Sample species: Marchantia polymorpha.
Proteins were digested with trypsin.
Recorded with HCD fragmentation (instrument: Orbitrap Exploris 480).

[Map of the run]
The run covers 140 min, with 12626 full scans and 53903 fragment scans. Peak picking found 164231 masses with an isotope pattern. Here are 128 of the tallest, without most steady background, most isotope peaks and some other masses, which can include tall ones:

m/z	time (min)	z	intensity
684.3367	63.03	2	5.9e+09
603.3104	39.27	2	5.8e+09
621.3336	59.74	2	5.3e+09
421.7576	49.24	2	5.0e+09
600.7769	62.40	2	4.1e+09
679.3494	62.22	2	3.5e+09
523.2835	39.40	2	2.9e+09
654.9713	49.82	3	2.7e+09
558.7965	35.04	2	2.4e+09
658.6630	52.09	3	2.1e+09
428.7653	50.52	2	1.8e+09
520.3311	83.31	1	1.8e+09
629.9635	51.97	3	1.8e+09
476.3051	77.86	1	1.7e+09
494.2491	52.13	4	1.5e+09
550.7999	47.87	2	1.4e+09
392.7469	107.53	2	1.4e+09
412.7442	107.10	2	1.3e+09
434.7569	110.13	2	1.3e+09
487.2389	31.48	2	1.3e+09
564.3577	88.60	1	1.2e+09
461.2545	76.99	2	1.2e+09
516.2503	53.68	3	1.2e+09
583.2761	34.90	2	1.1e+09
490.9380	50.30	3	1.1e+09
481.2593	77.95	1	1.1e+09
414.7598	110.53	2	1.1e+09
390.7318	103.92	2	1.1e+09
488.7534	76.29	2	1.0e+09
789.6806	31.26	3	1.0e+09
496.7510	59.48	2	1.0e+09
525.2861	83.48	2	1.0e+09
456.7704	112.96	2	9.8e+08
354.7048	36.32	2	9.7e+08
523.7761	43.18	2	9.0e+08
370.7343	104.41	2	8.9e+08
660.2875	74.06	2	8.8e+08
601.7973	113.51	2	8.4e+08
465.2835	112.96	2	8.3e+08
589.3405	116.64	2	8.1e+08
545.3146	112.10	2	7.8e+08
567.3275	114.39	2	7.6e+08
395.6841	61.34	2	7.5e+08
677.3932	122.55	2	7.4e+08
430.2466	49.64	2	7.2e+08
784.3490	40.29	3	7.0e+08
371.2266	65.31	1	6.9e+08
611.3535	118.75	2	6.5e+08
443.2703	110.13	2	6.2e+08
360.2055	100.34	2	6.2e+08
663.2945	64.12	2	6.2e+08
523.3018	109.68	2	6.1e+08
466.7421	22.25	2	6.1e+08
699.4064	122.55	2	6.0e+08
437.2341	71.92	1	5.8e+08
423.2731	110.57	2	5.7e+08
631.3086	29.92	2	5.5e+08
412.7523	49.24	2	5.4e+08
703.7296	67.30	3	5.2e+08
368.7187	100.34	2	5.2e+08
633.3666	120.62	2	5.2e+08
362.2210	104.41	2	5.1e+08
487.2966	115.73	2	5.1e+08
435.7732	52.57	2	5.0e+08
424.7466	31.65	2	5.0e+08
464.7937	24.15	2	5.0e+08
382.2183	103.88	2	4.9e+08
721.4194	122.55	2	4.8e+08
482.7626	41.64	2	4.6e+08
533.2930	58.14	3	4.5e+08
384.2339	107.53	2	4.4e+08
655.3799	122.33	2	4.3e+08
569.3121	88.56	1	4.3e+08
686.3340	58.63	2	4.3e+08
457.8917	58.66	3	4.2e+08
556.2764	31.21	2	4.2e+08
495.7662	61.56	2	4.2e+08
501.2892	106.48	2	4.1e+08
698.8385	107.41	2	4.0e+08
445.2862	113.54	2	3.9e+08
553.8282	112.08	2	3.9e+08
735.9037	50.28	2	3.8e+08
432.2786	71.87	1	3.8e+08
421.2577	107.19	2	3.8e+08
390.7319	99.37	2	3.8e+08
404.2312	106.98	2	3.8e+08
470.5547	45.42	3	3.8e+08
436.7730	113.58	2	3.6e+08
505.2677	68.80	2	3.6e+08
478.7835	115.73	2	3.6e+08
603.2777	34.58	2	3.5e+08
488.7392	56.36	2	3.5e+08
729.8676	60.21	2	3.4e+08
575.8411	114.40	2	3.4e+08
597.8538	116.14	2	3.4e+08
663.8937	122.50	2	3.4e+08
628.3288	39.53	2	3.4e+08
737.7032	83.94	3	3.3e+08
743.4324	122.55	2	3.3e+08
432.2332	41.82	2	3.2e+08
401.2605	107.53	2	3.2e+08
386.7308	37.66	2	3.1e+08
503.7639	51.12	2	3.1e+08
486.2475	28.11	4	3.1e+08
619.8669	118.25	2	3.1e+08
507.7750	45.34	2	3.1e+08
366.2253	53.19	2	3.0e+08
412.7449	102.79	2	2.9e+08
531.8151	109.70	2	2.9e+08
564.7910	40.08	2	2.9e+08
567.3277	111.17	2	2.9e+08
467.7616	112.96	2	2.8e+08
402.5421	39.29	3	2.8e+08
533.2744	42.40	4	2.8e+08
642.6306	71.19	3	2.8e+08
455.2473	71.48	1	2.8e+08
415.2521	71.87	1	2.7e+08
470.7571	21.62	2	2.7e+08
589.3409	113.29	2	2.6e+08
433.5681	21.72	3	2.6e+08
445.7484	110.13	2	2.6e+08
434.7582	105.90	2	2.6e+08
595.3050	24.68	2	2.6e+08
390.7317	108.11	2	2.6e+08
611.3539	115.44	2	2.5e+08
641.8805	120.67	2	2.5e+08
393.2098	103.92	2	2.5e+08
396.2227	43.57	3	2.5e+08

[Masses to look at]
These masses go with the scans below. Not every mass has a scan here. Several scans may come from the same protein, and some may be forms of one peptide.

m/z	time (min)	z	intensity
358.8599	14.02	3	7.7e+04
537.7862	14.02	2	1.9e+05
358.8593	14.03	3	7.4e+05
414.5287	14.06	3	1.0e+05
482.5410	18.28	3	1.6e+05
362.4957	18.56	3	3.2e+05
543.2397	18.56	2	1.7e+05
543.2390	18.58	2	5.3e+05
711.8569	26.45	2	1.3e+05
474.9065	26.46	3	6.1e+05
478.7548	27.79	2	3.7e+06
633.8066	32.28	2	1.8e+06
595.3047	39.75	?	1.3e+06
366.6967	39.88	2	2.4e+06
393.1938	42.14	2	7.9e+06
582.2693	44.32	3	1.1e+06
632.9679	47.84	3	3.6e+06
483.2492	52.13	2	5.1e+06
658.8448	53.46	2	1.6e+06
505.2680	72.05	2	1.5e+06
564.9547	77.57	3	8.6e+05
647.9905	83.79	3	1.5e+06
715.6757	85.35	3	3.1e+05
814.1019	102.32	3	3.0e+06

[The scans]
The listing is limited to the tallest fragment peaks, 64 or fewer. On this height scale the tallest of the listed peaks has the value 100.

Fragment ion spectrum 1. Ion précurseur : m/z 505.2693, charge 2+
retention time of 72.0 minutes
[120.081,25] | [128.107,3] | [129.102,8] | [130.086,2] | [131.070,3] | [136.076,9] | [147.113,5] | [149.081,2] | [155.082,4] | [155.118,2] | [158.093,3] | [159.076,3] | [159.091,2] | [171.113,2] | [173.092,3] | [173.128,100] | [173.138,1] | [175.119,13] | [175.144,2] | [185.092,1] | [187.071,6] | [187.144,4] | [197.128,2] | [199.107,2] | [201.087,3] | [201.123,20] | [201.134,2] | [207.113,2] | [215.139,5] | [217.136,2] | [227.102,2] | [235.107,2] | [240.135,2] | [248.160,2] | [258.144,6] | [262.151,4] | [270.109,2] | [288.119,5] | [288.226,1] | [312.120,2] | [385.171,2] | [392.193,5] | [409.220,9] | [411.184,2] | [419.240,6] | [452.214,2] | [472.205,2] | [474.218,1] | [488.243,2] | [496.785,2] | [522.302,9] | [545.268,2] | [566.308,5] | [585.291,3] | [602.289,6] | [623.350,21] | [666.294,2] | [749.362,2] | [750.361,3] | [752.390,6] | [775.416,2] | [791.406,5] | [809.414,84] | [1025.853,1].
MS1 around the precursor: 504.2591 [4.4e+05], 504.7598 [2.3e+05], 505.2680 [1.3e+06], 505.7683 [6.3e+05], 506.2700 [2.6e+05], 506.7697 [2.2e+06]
Annotation: 175.119 is y1 +R, 262.151 is y2 +S, 409.220 is y3 +F, 522.302 is y4 +I, 623.350 is y5 +T, 752.390 is y6 +E, 809.414 is y7 +G, 201.123 is b2 +SL, 258.144 is b3 +G, 158.093 is y1-NH3, 392.193 is y3-NH3, 791.406 is y7-H2O, 240.135 is b3-H2O, 173.128 is a2, 159.076 is internal GE-CO, 171.113 is internal LG, 187.071 is internal GE, 187.144 is internal TI-CO, 197.128 is internal TI-H2O, 207.113 is internal FS-CO, 215.139 is internal TI, 235.107 is internal FS, 270.109 is internal GET-H2O, 288.119 is internal GET, 120.081 is imm(F)
Shortlist:
* SLGETIFSR [secure, 99%]
From: ABC transporter domain-containing protein (AXG93_2121s1060, A0A176WCN8)

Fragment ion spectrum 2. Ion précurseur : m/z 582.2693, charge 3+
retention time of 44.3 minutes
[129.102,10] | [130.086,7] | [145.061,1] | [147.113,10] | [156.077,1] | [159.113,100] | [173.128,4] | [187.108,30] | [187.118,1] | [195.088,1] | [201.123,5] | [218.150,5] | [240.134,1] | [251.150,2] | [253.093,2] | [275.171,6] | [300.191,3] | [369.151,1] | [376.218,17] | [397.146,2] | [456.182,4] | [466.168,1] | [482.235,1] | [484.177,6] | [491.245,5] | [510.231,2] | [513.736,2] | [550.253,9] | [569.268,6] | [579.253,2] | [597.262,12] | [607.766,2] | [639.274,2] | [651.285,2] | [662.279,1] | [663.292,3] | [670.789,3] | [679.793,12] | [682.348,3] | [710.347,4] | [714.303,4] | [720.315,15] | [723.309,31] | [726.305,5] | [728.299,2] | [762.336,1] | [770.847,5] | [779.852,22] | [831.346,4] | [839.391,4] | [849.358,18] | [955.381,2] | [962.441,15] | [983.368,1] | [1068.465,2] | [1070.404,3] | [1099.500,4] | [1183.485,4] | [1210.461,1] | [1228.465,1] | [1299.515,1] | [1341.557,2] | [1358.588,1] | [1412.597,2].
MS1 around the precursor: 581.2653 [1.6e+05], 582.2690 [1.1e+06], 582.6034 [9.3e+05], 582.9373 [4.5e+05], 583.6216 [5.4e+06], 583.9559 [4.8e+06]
Annotation: 147.113 is y1 +K, 218.150 is y2 +A, 275.171 is y3 +G, 376.218 is y4 +T, 491.245 is y5 +D, 663.292 is y7 +GD, 720.315 is y8 +G, 849.358 is y9 +E, 962.441 is y10 +L, 1099.500 is y11 +H, 550.253 is y11 2+, 607.766 is y12 2+ +D, 651.285 is y13 2+ +S, 1358.588 is y14 +G, 679.793 is y14 2+, 723.309 is y15 2+ +S, 779.852 is y16 2+ +L, 187.108 is b2 +SV, 300.191 is b3 +L, 129.102 is y1-H2O, 130.086 is y1-NH3, 201.123 is y2-NH3, 831.346 is y9-H2O, 1341.557 is y14-NH3, 670.789 is y14-H2O 2+, 714.303 is y15-H2O 2+, 770.847 is y16-H2O 2+, 159.113 is a2, 145.061 is internal SG, 251.150 is internal HL, 253.093 is internal DH, 397.146 is internal GSDH
Shortlist:
* SVLSGSDHLEGGDDTGAK [secure, 99%]
From: ABC transporter domain-containing protein (AXG93_2121s1060, A0A176WCN8)

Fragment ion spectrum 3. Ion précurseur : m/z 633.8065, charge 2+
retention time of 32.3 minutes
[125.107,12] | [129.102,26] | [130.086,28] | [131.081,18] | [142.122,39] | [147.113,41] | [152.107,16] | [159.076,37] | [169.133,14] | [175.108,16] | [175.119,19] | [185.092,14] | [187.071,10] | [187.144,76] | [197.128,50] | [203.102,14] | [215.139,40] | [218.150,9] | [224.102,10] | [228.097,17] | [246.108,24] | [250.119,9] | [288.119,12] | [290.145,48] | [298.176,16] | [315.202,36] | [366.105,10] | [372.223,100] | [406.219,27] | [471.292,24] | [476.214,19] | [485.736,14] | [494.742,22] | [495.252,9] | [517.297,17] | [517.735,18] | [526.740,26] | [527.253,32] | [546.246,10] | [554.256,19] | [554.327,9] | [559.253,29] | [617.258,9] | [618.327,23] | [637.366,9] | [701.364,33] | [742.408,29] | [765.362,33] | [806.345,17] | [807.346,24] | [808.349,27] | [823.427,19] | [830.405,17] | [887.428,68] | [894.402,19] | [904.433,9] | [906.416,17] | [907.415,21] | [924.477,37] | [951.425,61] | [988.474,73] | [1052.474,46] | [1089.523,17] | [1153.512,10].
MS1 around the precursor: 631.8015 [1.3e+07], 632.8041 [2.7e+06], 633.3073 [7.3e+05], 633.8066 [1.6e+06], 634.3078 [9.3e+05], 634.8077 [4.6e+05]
Annotation: 147.113 is y1 +K, 218.150 is y2 +A, 315.202 is y3 +P, 372.223 is y4 +G, 471.292 is y5 +V, 618.327 is y6 +M(+15.99), 765.362 is y7 +M(+15.99), 894.402 is y8 +E, 951.425 is y9 +G, 476.214 is y9 2+, 1052.474 is y10 +T, 526.740 is y10 2+, 1153.512 is y11 +T, 215.139 is b2 +LT, 129.102 is y1-H2O, 130.086 is y1-NH3, 554.327 is y6-CH4SO, 701.364 is y7-CH4SO, 830.405 is y8-CH4SO, 887.428 is y9-CH4SO, 988.474 is y10-CH4SO, 494.742 is y10-CH4SO 2+, 517.735 is y10-H2O 2+, 1089.523 is y11-CH4SO, 197.128 is b2-H2O, 298.176 is b3-H2O, 187.144 is a2, 131.081 is internal TG-CO, 159.076 is internal TG, 175.108 is internal TT-CO, 185.092 is internal TT-H2O, 187.071 is internal GE, 203.102 is internal TT, 288.119 is internal TGE
Shortlist:
* LTTGEM(+15.99)M(+15.99)VGPAK [secure, 99%]
From: ABC transporter domain-containing protein (AXG93_2121s1060, A0A176WCN8)

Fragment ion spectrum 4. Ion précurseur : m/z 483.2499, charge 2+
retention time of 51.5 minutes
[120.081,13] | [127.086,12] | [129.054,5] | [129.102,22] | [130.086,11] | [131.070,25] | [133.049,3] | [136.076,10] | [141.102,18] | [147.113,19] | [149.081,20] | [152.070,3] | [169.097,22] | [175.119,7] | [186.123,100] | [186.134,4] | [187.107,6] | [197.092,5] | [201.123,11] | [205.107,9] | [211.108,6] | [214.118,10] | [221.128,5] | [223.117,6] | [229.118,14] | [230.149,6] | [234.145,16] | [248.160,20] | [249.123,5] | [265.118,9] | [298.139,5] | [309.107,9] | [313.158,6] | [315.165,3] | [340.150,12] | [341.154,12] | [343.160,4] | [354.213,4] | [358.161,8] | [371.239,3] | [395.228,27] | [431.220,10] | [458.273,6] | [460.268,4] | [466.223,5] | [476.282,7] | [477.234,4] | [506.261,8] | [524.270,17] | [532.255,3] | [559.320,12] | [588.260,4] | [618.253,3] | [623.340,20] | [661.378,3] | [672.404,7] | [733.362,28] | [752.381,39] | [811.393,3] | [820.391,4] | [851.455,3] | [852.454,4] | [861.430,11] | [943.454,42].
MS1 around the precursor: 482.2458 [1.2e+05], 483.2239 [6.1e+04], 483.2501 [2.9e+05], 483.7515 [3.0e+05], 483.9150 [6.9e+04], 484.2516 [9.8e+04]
Annotation: 147.113 is y1 +K, 248.160 is y2 +T, 395.228 is y3 +F, 524.270 is y4 +E, 623.340 is y5 +V, 752.381 is y6 +E, 851.455 is y7 +V, 214.118 is b2 +NV, 343.160 is b3 +E, 129.102 is y1-H2O, 130.086 is y1-NH3, 230.149 is y2-H2O, 506.261 is y4-H2O, 197.092 is b2-NH3, 186.123 is a2, 315.165 is a3, 201.123 is internal VE-CO, 211.108 is internal VE-H2O, 221.128 is internal FT-CO, 229.118 is internal VE, 249.123 is internal FT, 340.150 is internal EVE-H2O, 358.161 is internal EVE, 477.234 is internal VEFT, 120.081 is imm(F)
Shortlist:
* NVEVEFTK [secure, 99%]
From: Uncharacterized protein (AXG93_2839s1550, A0A176VDW7)

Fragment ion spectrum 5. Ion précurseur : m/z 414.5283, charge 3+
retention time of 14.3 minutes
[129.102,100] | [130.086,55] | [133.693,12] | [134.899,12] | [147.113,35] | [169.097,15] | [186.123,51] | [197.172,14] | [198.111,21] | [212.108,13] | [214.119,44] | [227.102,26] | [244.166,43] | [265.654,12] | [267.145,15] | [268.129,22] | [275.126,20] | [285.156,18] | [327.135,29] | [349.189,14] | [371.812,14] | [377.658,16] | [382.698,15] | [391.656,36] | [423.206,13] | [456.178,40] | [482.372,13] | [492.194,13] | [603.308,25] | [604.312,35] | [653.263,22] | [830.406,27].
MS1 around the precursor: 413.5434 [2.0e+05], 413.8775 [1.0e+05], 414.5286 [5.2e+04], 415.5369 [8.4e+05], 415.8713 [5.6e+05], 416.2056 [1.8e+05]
Annotation: 147.113 is y1 +K, 423.206 is b3 +REH, 212.108 is b3 2+, 653.263 is b5 +DD, 327.135 is b5 2+, 391.656 is b6 2+ +E, 456.178 is b7 2+ +E, 129.102 is y1-H2O, 130.086 is y1-NH3
Shortlist:
* REHDDEEALK [favoured, 80%]
From: ABC transporter domain-containing protein (AXG93_2121s1060, A0A176WCN8), if the peptide is right

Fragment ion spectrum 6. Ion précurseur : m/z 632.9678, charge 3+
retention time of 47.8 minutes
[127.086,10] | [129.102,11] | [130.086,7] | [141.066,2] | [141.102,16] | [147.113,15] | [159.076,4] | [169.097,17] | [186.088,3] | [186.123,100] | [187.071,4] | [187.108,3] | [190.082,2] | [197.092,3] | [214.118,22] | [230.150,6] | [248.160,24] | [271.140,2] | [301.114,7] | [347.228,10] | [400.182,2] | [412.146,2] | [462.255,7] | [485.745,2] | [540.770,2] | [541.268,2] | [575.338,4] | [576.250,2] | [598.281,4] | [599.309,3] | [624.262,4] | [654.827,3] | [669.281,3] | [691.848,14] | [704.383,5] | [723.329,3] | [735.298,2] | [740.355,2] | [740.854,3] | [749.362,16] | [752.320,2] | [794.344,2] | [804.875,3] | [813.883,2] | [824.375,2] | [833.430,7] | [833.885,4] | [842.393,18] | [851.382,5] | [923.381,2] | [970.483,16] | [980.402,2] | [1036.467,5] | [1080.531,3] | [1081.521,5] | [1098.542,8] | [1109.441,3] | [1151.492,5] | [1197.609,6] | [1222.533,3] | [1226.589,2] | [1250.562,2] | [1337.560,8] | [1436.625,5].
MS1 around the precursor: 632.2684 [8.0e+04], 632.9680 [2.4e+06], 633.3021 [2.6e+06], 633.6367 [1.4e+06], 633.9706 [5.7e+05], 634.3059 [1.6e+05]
Annotation: 147.113 is y1 +K, 248.160 is y2 +T, 347.228 is y3 +V, 462.255 is y4 +D, 575.338 is y5 +I, 704.383 is y6 +E, 833.430 is y7 +E, 970.483 is y8 +H, 485.745 is y8 2+, 1098.542 is y9 +Q, 1197.609 is y10 +V, 599.309 is y10 2+, 691.848 is y12 2+ +GQ, 749.362 is y13 2+ +N(+0.98), 813.883 is y14 2+ +E, 842.393 is y15 2+ +G, 214.118 is b2 +NV, 271.140 is b3 +G, 400.182 is b4 +E, 129.102 is y1-H2O, 130.086 is y1-NH3, 230.150 is y2-H2O, 1080.531 is y9-H2O, 1081.521 is y9-NH3, 540.770 is y9-H2O 2+, 654.827 is y11-NH3 2+, 740.355 is y13-H2O 2+, 740.854 is y13-NH3 2+, 804.875 is y14-H2O 2+, 833.885 is y15-NH3 2+, 197.092 is b2-NH3, 186.123 is a2, 159.076 is internal GE-CO, 186.088 is internal GQ, 187.071 is internal GE, 301.114 is internal N(+0.98)GQ, 541.268 is y9-H2O 2+ isotope
Shortlist:
* NVGEN(+0.98)GQVQHEEIDVTK [secure, 99%]
From: ABC transporter domain-containing protein (AXG93_2121s1060, A0A176WCN8)

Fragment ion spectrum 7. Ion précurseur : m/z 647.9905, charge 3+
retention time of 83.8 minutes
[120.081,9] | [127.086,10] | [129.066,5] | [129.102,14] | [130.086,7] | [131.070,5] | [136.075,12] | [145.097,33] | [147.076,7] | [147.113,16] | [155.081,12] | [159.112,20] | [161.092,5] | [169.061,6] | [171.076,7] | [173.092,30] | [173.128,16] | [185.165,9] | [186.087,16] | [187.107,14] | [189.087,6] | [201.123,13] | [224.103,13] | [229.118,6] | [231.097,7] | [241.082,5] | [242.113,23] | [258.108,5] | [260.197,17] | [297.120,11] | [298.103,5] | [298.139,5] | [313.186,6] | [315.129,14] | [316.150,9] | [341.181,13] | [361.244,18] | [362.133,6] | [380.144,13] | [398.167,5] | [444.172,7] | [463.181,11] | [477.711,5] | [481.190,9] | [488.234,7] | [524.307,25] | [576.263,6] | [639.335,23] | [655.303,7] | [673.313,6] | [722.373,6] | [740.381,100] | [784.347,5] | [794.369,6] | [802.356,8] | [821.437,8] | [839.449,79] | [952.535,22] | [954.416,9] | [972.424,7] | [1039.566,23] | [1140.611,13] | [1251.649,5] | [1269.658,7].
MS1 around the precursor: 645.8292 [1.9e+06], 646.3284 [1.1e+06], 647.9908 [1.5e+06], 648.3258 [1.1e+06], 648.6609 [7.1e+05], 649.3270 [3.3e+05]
Annotation: 147.113 is y1 +K, 260.197 is y2 +L, 361.244 is y3 +T, 524.307 is y4 +Y, 639.335 is y5 +D, 740.381 is y6 +T, 839.449 is y7 +V, 952.535 is y8 +L, 1039.566 is y9 +S, 1140.611 is y10 +T, 1269.658 is y11 +E, 173.092 is b2 +AT, 488.234 is b5 +SVE, 673.313 is b7 +GQ, 802.356 is b8 +E, 129.102 is y1-H2O, 130.086 is y1-NH3, 722.373 is y6-H2O, 821.437 is y7-H2O, 1251.649 is y11-H2O, 155.081 is b2-H2O, 242.113 is b3-H2O, 341.181 is b4-H2O, 655.303 is b7-H2O, 784.347 is b8-H2O, 972.424 is b10-H2O, 145.097 is a2, 159.112 is internal SV-CO, 161.092 is internal TS-CO, 171.076 is internal TS-H2O, 173.128 is internal SL-CO, 186.087 is internal GQ, 187.107 is internal SV, 189.087 is internal TS, 201.123 is internal SL, 229.118 is internal VE, 231.097 is internal ET, 258.108 is internal QE, 297.120 is internal EGQ-H2O, 298.139 is internal SVE-H2O, 315.129 is internal EGQ, 316.150 is internal SVE, 362.133 is internal TDY-H2O, 380.144 is internal TDY, 444.172 is internal EGQE, 481.190 is internal TDYT, 136.075 is imm(Y)
Shortlist:
* ATSVEGQETSLVTDYTLK [secure, 99%]
From: ABC transporter domain-containing protein (AXG93_2121s1060, A0A176WCN8)

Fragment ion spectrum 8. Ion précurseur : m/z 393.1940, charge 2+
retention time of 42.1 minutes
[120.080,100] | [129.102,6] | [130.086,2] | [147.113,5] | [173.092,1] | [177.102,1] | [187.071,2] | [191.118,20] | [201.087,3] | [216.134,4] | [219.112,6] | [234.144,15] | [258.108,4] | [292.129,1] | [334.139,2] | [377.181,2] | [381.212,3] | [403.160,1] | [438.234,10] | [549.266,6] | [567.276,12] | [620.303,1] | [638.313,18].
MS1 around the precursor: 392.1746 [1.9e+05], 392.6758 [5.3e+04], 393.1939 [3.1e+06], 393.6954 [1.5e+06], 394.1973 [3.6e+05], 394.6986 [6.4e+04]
Annotation: 147.113 is y1 +K, 234.144 is y2 +S, 381.212 is y3 +F, 438.234 is y4 +G, 567.276 is y5 +E, 638.313 is y6 +A, 219.112 is b2 +FA, 129.102 is y1-H2O, 130.086 is y1-NH3, 216.134 is y2-H2O, 549.266 is y5-H2O, 620.303 is y6-H2O, 191.118 is a2, 173.092 is internal AE-CO, 187.071 is internal EG, 201.087 is internal AE, 258.108 is internal AEG, 292.129 is internal GFS, 334.139 is internal EGF, 120.080 is imm(F)
Shortlist:
* FAEGFSK [secure, 99%]
From: ABC transporter domain-containing protein (AXG93_2121s1060, A0A176WCN8)

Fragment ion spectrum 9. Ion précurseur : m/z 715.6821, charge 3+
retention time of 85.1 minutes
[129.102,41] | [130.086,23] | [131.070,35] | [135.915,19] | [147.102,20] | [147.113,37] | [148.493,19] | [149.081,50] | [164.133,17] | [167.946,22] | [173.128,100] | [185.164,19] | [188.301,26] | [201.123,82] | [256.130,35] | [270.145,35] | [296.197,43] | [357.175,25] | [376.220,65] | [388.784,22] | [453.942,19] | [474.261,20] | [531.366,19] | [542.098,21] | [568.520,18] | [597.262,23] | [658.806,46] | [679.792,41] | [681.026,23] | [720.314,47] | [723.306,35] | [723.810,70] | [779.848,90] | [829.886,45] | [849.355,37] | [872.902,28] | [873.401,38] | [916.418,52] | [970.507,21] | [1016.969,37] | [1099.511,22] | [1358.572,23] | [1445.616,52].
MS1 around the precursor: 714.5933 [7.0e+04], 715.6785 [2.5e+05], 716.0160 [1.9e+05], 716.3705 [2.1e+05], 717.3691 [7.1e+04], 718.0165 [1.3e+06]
Against scan 2, the neutral mass is about 400.24 Da heavier. Shared peaks include scan 2's y4, y8, y9, y11, y14, y14 2+, y15 2+ and y16 2+.
Annotation: 147.113 is y1 +K, 376.220 is y4 +TGA, 720.314 is y8, 849.355 is y9 +E, 1099.511 is y11 +HL, 1358.572 is y14 +GSD, 679.792 is y14 2+, 1445.616 is y15 +S, 723.306 is y15 2+, 779.848 is y16 2+ +L, 872.902 is y18 2+ +SV, 916.418 is y19 2+ +S, 201.123 is b2 +IS, 129.102 is y1-H2O, 130.086 is y1-NH3, 296.197 is b3-H2O, 173.128 is a2, 357.175 is internal LEGG, 873.401 is y18 2+ isotope
Shortlist:
* ISLSSVLSGSDHLEGGDDTGAK [secure, 99%]
From: ABC transporter domain-containing protein (AXG93_2121s1060, A0A176WCN8)

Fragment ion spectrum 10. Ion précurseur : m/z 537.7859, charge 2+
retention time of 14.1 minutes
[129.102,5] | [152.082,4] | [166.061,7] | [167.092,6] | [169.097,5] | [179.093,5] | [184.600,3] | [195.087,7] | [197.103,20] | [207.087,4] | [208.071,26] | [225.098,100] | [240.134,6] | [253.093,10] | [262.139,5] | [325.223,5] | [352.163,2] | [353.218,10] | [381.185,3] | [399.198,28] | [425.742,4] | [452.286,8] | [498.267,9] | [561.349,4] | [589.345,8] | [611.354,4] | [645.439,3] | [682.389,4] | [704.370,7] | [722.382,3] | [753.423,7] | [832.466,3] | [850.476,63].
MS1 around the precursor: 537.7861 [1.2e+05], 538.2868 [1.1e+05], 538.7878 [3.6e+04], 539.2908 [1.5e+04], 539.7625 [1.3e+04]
Annotation: 262.139 is y2 +DK, 399.198 is y3 +H, 498.267 is y4 +V, 611.354 is y5 +L, 682.389 is y6 +A, 753.423 is y7 +A, 850.476 is y8 +P, 425.742 is y8 2+, 225.098 is b2 +SH, 129.102 is y1-H2O, 381.185 is y3-H2O, 832.466 is y8-H2O, 207.087 is b2-H2O, 197.103 is a2, 169.097 is internal PA, 240.134 is internal PAA, 253.093 is internal HD, 352.163 is internal VHD, 353.218 is internal PAAL, 452.286 is internal PAALV, 589.345 is internal PAALVH
Shortlist:
* SHPAALVHDK [secure, 99%]
From: ABC transporter domain-containing protein (AXG93_2121s1060, A0A176WCN8)

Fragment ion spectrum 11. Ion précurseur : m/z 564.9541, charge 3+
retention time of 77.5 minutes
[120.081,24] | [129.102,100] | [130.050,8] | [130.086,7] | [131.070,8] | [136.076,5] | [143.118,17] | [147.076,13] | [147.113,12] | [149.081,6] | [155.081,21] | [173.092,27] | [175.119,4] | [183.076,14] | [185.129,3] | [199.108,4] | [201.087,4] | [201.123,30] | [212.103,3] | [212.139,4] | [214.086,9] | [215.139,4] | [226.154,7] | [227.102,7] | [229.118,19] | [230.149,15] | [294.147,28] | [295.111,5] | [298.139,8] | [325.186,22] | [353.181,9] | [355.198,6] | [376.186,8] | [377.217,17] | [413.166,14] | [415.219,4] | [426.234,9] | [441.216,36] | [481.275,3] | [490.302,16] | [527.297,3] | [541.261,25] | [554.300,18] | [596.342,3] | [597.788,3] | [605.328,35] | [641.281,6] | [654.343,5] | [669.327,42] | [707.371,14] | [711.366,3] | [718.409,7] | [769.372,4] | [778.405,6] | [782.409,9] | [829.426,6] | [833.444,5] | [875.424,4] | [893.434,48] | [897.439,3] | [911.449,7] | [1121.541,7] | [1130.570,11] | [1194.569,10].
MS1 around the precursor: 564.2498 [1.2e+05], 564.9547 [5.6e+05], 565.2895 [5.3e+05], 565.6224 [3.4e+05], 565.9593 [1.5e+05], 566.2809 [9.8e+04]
Annotation: 147.113 is y1 +K, 294.147 is y2 +M(+15.99), 441.216 is y3 +F, 554.300 is y4 +I, 669.327 is y5 +D, 782.409 is y6 +I, 897.439 is y7 +D, 1194.569 is y10 +PEA, 597.788 is y10 2+, 201.087 is b2 +EA, 596.342 is b6, 911.449 is b9 +EAD, 129.102 is y1-H2O, 130.086 is y1-NH3, 230.149 is y2-CH4SO, 377.217 is y3-CH4SO, 490.302 is y4-CH4SO, 605.328 is y5-CH4SO, 718.409 is y6-CH4SO, 833.444 is y7-CH4SO, 1130.570 is y10-CH4SO, 183.076 is b2-H2O, 353.181 is b4-H2O, 481.275 is b5-H2O, 707.371 is b7-H2O, 778.405 is b8-H2O, 893.434 is b9-H2O, 1121.541 is b11-H2O, 173.092 is a2, 298.139 is internal PEA, 355.198 is internal KPE, 376.186 is internal DIF, 413.166 is internal PEAD, 426.234 is internal KPEA, 641.281 is internal PEADID, 120.081 is imm(F)
Shortlist:
* EAGIKPEADIDIFM(+15.99)K [secure, 99%]
From: ABC transporter domain-containing protein (AXG93_2121s1060, A0A176WCN8)

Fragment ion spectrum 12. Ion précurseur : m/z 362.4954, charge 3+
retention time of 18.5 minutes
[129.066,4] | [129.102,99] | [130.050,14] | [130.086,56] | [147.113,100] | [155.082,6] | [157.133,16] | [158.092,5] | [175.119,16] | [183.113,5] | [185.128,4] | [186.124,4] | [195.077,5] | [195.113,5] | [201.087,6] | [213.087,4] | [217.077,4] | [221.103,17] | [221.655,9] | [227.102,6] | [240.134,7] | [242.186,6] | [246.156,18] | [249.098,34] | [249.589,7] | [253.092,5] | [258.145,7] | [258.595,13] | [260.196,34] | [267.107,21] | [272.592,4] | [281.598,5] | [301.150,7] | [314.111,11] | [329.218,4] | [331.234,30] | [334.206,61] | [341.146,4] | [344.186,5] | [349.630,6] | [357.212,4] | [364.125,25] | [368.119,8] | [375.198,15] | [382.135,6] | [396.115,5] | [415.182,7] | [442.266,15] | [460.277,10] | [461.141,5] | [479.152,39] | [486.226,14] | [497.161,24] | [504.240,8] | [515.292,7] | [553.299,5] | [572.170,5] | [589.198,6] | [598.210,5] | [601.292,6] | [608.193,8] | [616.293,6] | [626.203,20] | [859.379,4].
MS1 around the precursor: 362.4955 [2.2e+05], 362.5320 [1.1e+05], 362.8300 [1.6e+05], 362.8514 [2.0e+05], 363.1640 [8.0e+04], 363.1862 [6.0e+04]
Annotation: 147.113 is y1 +K, 260.196 is y2 +L, 331.234 is y3 +A, 460.277 is y4 +E, 267.107 is b2 +EH, 382.135 is b3 +D, 497.161 is b4 +D, 626.203 is b5 +E, 129.102 is y1-H2O, 130.086 is y1-NH3, 242.186 is y2-H2O, 442.266 is y4-H2O, 249.098 is b2-H2O, 364.125 is b3-H2O, 479.152 is b4-H2O, 608.193 is b5-H2O, 598.210 is a5, 157.133 is internal AL-CO, 185.128 is internal AL, 201.087 is internal EA, 253.092 is internal HD, 368.119 is internal HDD
Shortlist:
* EHDDEEALK [secure, 99%]
From: ABC transporter domain-containing protein (AXG93_2121s1060, A0A176WCN8)

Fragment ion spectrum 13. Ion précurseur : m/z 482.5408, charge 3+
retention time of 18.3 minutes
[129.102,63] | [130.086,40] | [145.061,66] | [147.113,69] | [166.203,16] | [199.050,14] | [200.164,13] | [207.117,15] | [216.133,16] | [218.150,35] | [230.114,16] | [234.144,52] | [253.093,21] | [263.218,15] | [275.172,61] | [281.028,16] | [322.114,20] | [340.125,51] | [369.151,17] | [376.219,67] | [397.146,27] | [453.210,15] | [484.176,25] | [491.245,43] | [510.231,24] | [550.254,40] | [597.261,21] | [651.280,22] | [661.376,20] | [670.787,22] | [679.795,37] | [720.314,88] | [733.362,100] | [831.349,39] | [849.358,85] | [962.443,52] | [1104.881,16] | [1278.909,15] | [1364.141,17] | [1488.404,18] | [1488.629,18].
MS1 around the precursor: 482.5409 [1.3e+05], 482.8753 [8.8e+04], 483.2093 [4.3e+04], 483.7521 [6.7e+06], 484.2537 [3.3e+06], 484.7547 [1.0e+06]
Relative to scan 2, the neutral mass is about 299.19 Da lighter. The peaks in common include scan 2's y4, y5, y8, y9, y10, y11 2+, y13 2+ and y14 2+.
Annotation: 147.113 is y1 +K, 218.150 is y2 +A, 275.172 is y3 +G, 376.219 is y4 +T, 491.245 is y5 +D, 720.314 is y8 +GGD, 849.358 is y9 +E, 962.443 is y10 +L, 550.254 is y11 2+ +H, 651.280 is y13 2+ +SD, 679.795 is y14 2+ +G, 145.061 is b2 +SG, 484.176 is b5 +SDH, 597.261 is b6 +L, 129.102 is y1-H2O, 130.086 is y1-NH3, 831.349 is y9-H2O, 670.787 is y14-H2O 2+, 230.114 is internal TGA, 253.093 is internal DH, 322.114 is internal SDH-H2O, 340.125 is internal SDH, 397.146 is internal GSDH, 453.210 is internal SDHL
Shortlist:
* SGSDHLEGGDDTGAK [secure, 99%]
From: ABC transporter domain-containing protein (AXG93_2121s1060, A0A176WCN8)

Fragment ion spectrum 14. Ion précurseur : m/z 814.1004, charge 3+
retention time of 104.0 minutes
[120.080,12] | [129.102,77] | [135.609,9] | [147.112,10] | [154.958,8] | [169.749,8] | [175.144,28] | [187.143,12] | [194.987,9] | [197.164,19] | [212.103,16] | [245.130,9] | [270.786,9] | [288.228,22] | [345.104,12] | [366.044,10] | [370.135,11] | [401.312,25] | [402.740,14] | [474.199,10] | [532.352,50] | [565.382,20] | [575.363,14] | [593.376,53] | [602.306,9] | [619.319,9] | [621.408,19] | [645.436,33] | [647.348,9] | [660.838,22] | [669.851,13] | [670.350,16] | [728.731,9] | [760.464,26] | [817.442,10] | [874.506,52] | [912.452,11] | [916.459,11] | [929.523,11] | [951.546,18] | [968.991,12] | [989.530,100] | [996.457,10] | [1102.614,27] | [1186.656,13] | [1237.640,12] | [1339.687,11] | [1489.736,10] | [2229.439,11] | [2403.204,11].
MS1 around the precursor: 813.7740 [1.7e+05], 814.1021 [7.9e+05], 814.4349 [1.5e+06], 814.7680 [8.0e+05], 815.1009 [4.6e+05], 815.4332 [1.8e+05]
Annotation: no assignments
Shortlist: no reliable match

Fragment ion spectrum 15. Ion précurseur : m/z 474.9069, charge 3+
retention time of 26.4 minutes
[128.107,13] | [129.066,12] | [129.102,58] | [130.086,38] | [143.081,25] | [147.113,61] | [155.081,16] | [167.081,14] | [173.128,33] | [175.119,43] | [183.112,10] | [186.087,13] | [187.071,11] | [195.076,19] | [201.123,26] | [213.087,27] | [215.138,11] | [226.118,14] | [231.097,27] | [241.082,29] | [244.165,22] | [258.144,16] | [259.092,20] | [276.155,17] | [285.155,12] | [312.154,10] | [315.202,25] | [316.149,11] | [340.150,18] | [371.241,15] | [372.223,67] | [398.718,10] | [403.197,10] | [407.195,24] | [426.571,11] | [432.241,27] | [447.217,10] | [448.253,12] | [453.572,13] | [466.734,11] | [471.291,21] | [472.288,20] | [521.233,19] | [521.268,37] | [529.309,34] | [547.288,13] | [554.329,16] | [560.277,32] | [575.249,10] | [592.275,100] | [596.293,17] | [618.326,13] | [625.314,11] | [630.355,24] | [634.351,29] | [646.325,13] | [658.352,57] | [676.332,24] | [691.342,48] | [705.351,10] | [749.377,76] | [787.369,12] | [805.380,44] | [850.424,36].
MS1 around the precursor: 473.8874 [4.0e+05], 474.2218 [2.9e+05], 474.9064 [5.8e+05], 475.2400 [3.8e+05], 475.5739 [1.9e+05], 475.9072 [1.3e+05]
Compared with scan 3, the neutral mass is about 156.10 Da heavier. The peaks in common include scan 3's y1, y3, y4, y5 and y6. Shifted by that mass: scan 3's b2 to 371.241 (b3 here).
Annotation: 147.113 is y1 +K, 315.202 is y3 +PA, 372.223 is y4 +G, 471.291 is y5 +V, 618.326 is y6 +M(+15.99), 371.241 is b3 +RLT, 472.288 is b4 +T, 529.309 is b5 +G, 658.352 is b6 +E, 805.380 is b7 +M(+15.99), 403.197 is b7 2+, 129.102 is y1-H2O, 130.086 is y1-NH3, 201.123 is y2-NH3, 554.329 is y6-CH4SO, 787.369 is b7-H2O, 630.355 is a6, 453.572 is p-CH4SO 3+, 226.118 is internal GPA
Shortlist:
* RLTTGEM(+15.99)M(+15.99)VGPAK [secure, 99%]
From: ABC transporter domain-containing protein (AXG93_2121s1060, A0A176WCN8)

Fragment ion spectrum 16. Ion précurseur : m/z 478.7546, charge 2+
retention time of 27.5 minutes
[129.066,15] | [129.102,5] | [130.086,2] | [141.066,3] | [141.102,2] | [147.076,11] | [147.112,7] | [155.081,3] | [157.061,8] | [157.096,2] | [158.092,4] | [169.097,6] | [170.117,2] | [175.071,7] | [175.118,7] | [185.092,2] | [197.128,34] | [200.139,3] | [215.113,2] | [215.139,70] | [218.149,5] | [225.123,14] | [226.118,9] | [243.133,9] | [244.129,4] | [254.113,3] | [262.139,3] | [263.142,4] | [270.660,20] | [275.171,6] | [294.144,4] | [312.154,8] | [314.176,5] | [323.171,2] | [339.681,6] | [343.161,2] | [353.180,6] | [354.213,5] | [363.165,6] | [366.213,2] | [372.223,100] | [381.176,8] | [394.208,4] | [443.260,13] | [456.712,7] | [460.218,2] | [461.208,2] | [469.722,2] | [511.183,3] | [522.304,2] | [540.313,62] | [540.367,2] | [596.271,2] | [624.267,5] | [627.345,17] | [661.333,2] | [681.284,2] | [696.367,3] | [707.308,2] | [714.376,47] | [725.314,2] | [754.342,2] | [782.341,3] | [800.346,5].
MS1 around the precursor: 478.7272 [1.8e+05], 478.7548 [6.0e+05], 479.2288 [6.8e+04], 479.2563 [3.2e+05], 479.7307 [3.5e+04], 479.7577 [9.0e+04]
Annotation: 147.112 is y1 +K, 218.149 is y2 +A, 275.171 is y3 +G, 372.223 is y4 +P, 443.260 is y5 +A, 540.313 is y6 +P, 270.660 is y6 2+, 627.345 is y7 +S, 314.176 is y7 2+, 714.376 is y8 +S, 243.133 is b2 +EL, 129.102 is y1-H2O, 130.086 is y1-NH3, 200.139 is y2-H2O, 354.213 is y4-H2O, 696.367 is y8-H2O, 225.123 is b2-H2O, 312.154 is b3-H2O, 215.139 is a2, 129.066 is internal GA, 141.102 is internal PA-CO, 147.076 is internal SS-CO, 155.081 is internal PG, 157.061 is internal SS-H2O, 157.096 is internal SP-CO, 169.097 is internal PA, 175.071 is internal SS, 185.092 is internal SP, 226.118 is internal APG, 323.171 is internal PAPG, 343.161 is internal SSPA, 353.180 is internal SPAP, 394.208 is internal PAPGA
Shortlist:
* ELSSPAPGAK [secure, 99%]
From: ABC transporter domain-containing protein (AXG93_2121s1060, A0A176WCN8)

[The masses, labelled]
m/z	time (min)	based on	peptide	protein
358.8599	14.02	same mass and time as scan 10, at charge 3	SHPAALVHDK	ABC transporter domain-containing protein (A0A176WCN8)
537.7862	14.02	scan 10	SHPAALVHDK	ABC transporter domain-containing protein (A0A176WCN8)
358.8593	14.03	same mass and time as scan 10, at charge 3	SHPAALVHDK	ABC transporter domain-containing protein (A0A176WCN8)
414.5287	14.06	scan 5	REHDDEEALK (uncertain)	ABC transporter domain-containing protein (A0A176WCN8), if the peptide is right
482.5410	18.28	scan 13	SGSDHLEGGDDTGAK	ABC transporter domain-containing protein (A0A176WCN8)
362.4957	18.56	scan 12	EHDDEEALK	ABC transporter domain-containing protein (A0A176WCN8)
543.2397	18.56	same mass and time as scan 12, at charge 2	EHDDEEALK	ABC transporter domain-containing protein (A0A176WCN8)
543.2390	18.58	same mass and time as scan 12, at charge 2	EHDDEEALK	ABC transporter domain-containing protein (A0A176WCN8)
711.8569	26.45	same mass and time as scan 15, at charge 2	RLTTGEM(+15.99)M(+15.99)VGPAK	ABC transporter domain-containing protein (A0A176WCN8)
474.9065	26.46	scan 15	RLTTGEM(+15.99)M(+15.99)VGPAK	ABC transporter domain-containing protein (A0A176WCN8)
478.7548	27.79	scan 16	ELSSPAPGAK	ABC transporter domain-containing protein (A0A176WCN8)
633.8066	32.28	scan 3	LTTGEM(+15.99)M(+15.99)VGPAK	ABC transporter domain-containing protein (A0A176WCN8)
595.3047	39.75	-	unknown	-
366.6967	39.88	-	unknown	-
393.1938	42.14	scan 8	FAEGFSK	ABC transporter domain-containing protein (A0A176WCN8)
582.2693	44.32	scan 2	SVLSGSDHLEGGDDTGAK	ABC transporter domain-containing protein (A0A176WCN8)
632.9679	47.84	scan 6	NVGEN(+0.98)GQVQHEEIDVTK	ABC transporter domain-containing protein (A0A176WCN8)
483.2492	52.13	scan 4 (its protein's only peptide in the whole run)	NVEVEFTK	Uncharacterized protein (A0A176VDW7) (rests on one peptide)
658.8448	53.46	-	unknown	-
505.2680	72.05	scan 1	SLGETIFSR	ABC transporter domain-containing protein (A0A176WCN8)
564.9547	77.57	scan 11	EAGIKPEADIDIFM(+15.99)K	ABC transporter domain-containing protein (A0A176WCN8)
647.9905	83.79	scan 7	ATSVEGQETSLVTDYTLK	ABC transporter domain-containing protein (A0A176WCN8)
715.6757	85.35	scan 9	ISLSSVLSGSDHLEGGDDTGAK	ABC transporter domain-containing protein (A0A176WCN8)
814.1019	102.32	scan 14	unknown	-

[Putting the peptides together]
- Scans 1, 2, 3, 6, 7, 8, 9, 10, 11, 12, 13, 15 and 16: 13 peptides of ABC transporter domain-containing protein (AXG93_2121s1060, A0A176WCN8). These scans cover residues 25-33, 40-48, 68-84, 281-313, 340-352, 470-476, 496-505, 850-871 and 1187-1196 of its 1486 residues. Scan 5 may belong here too.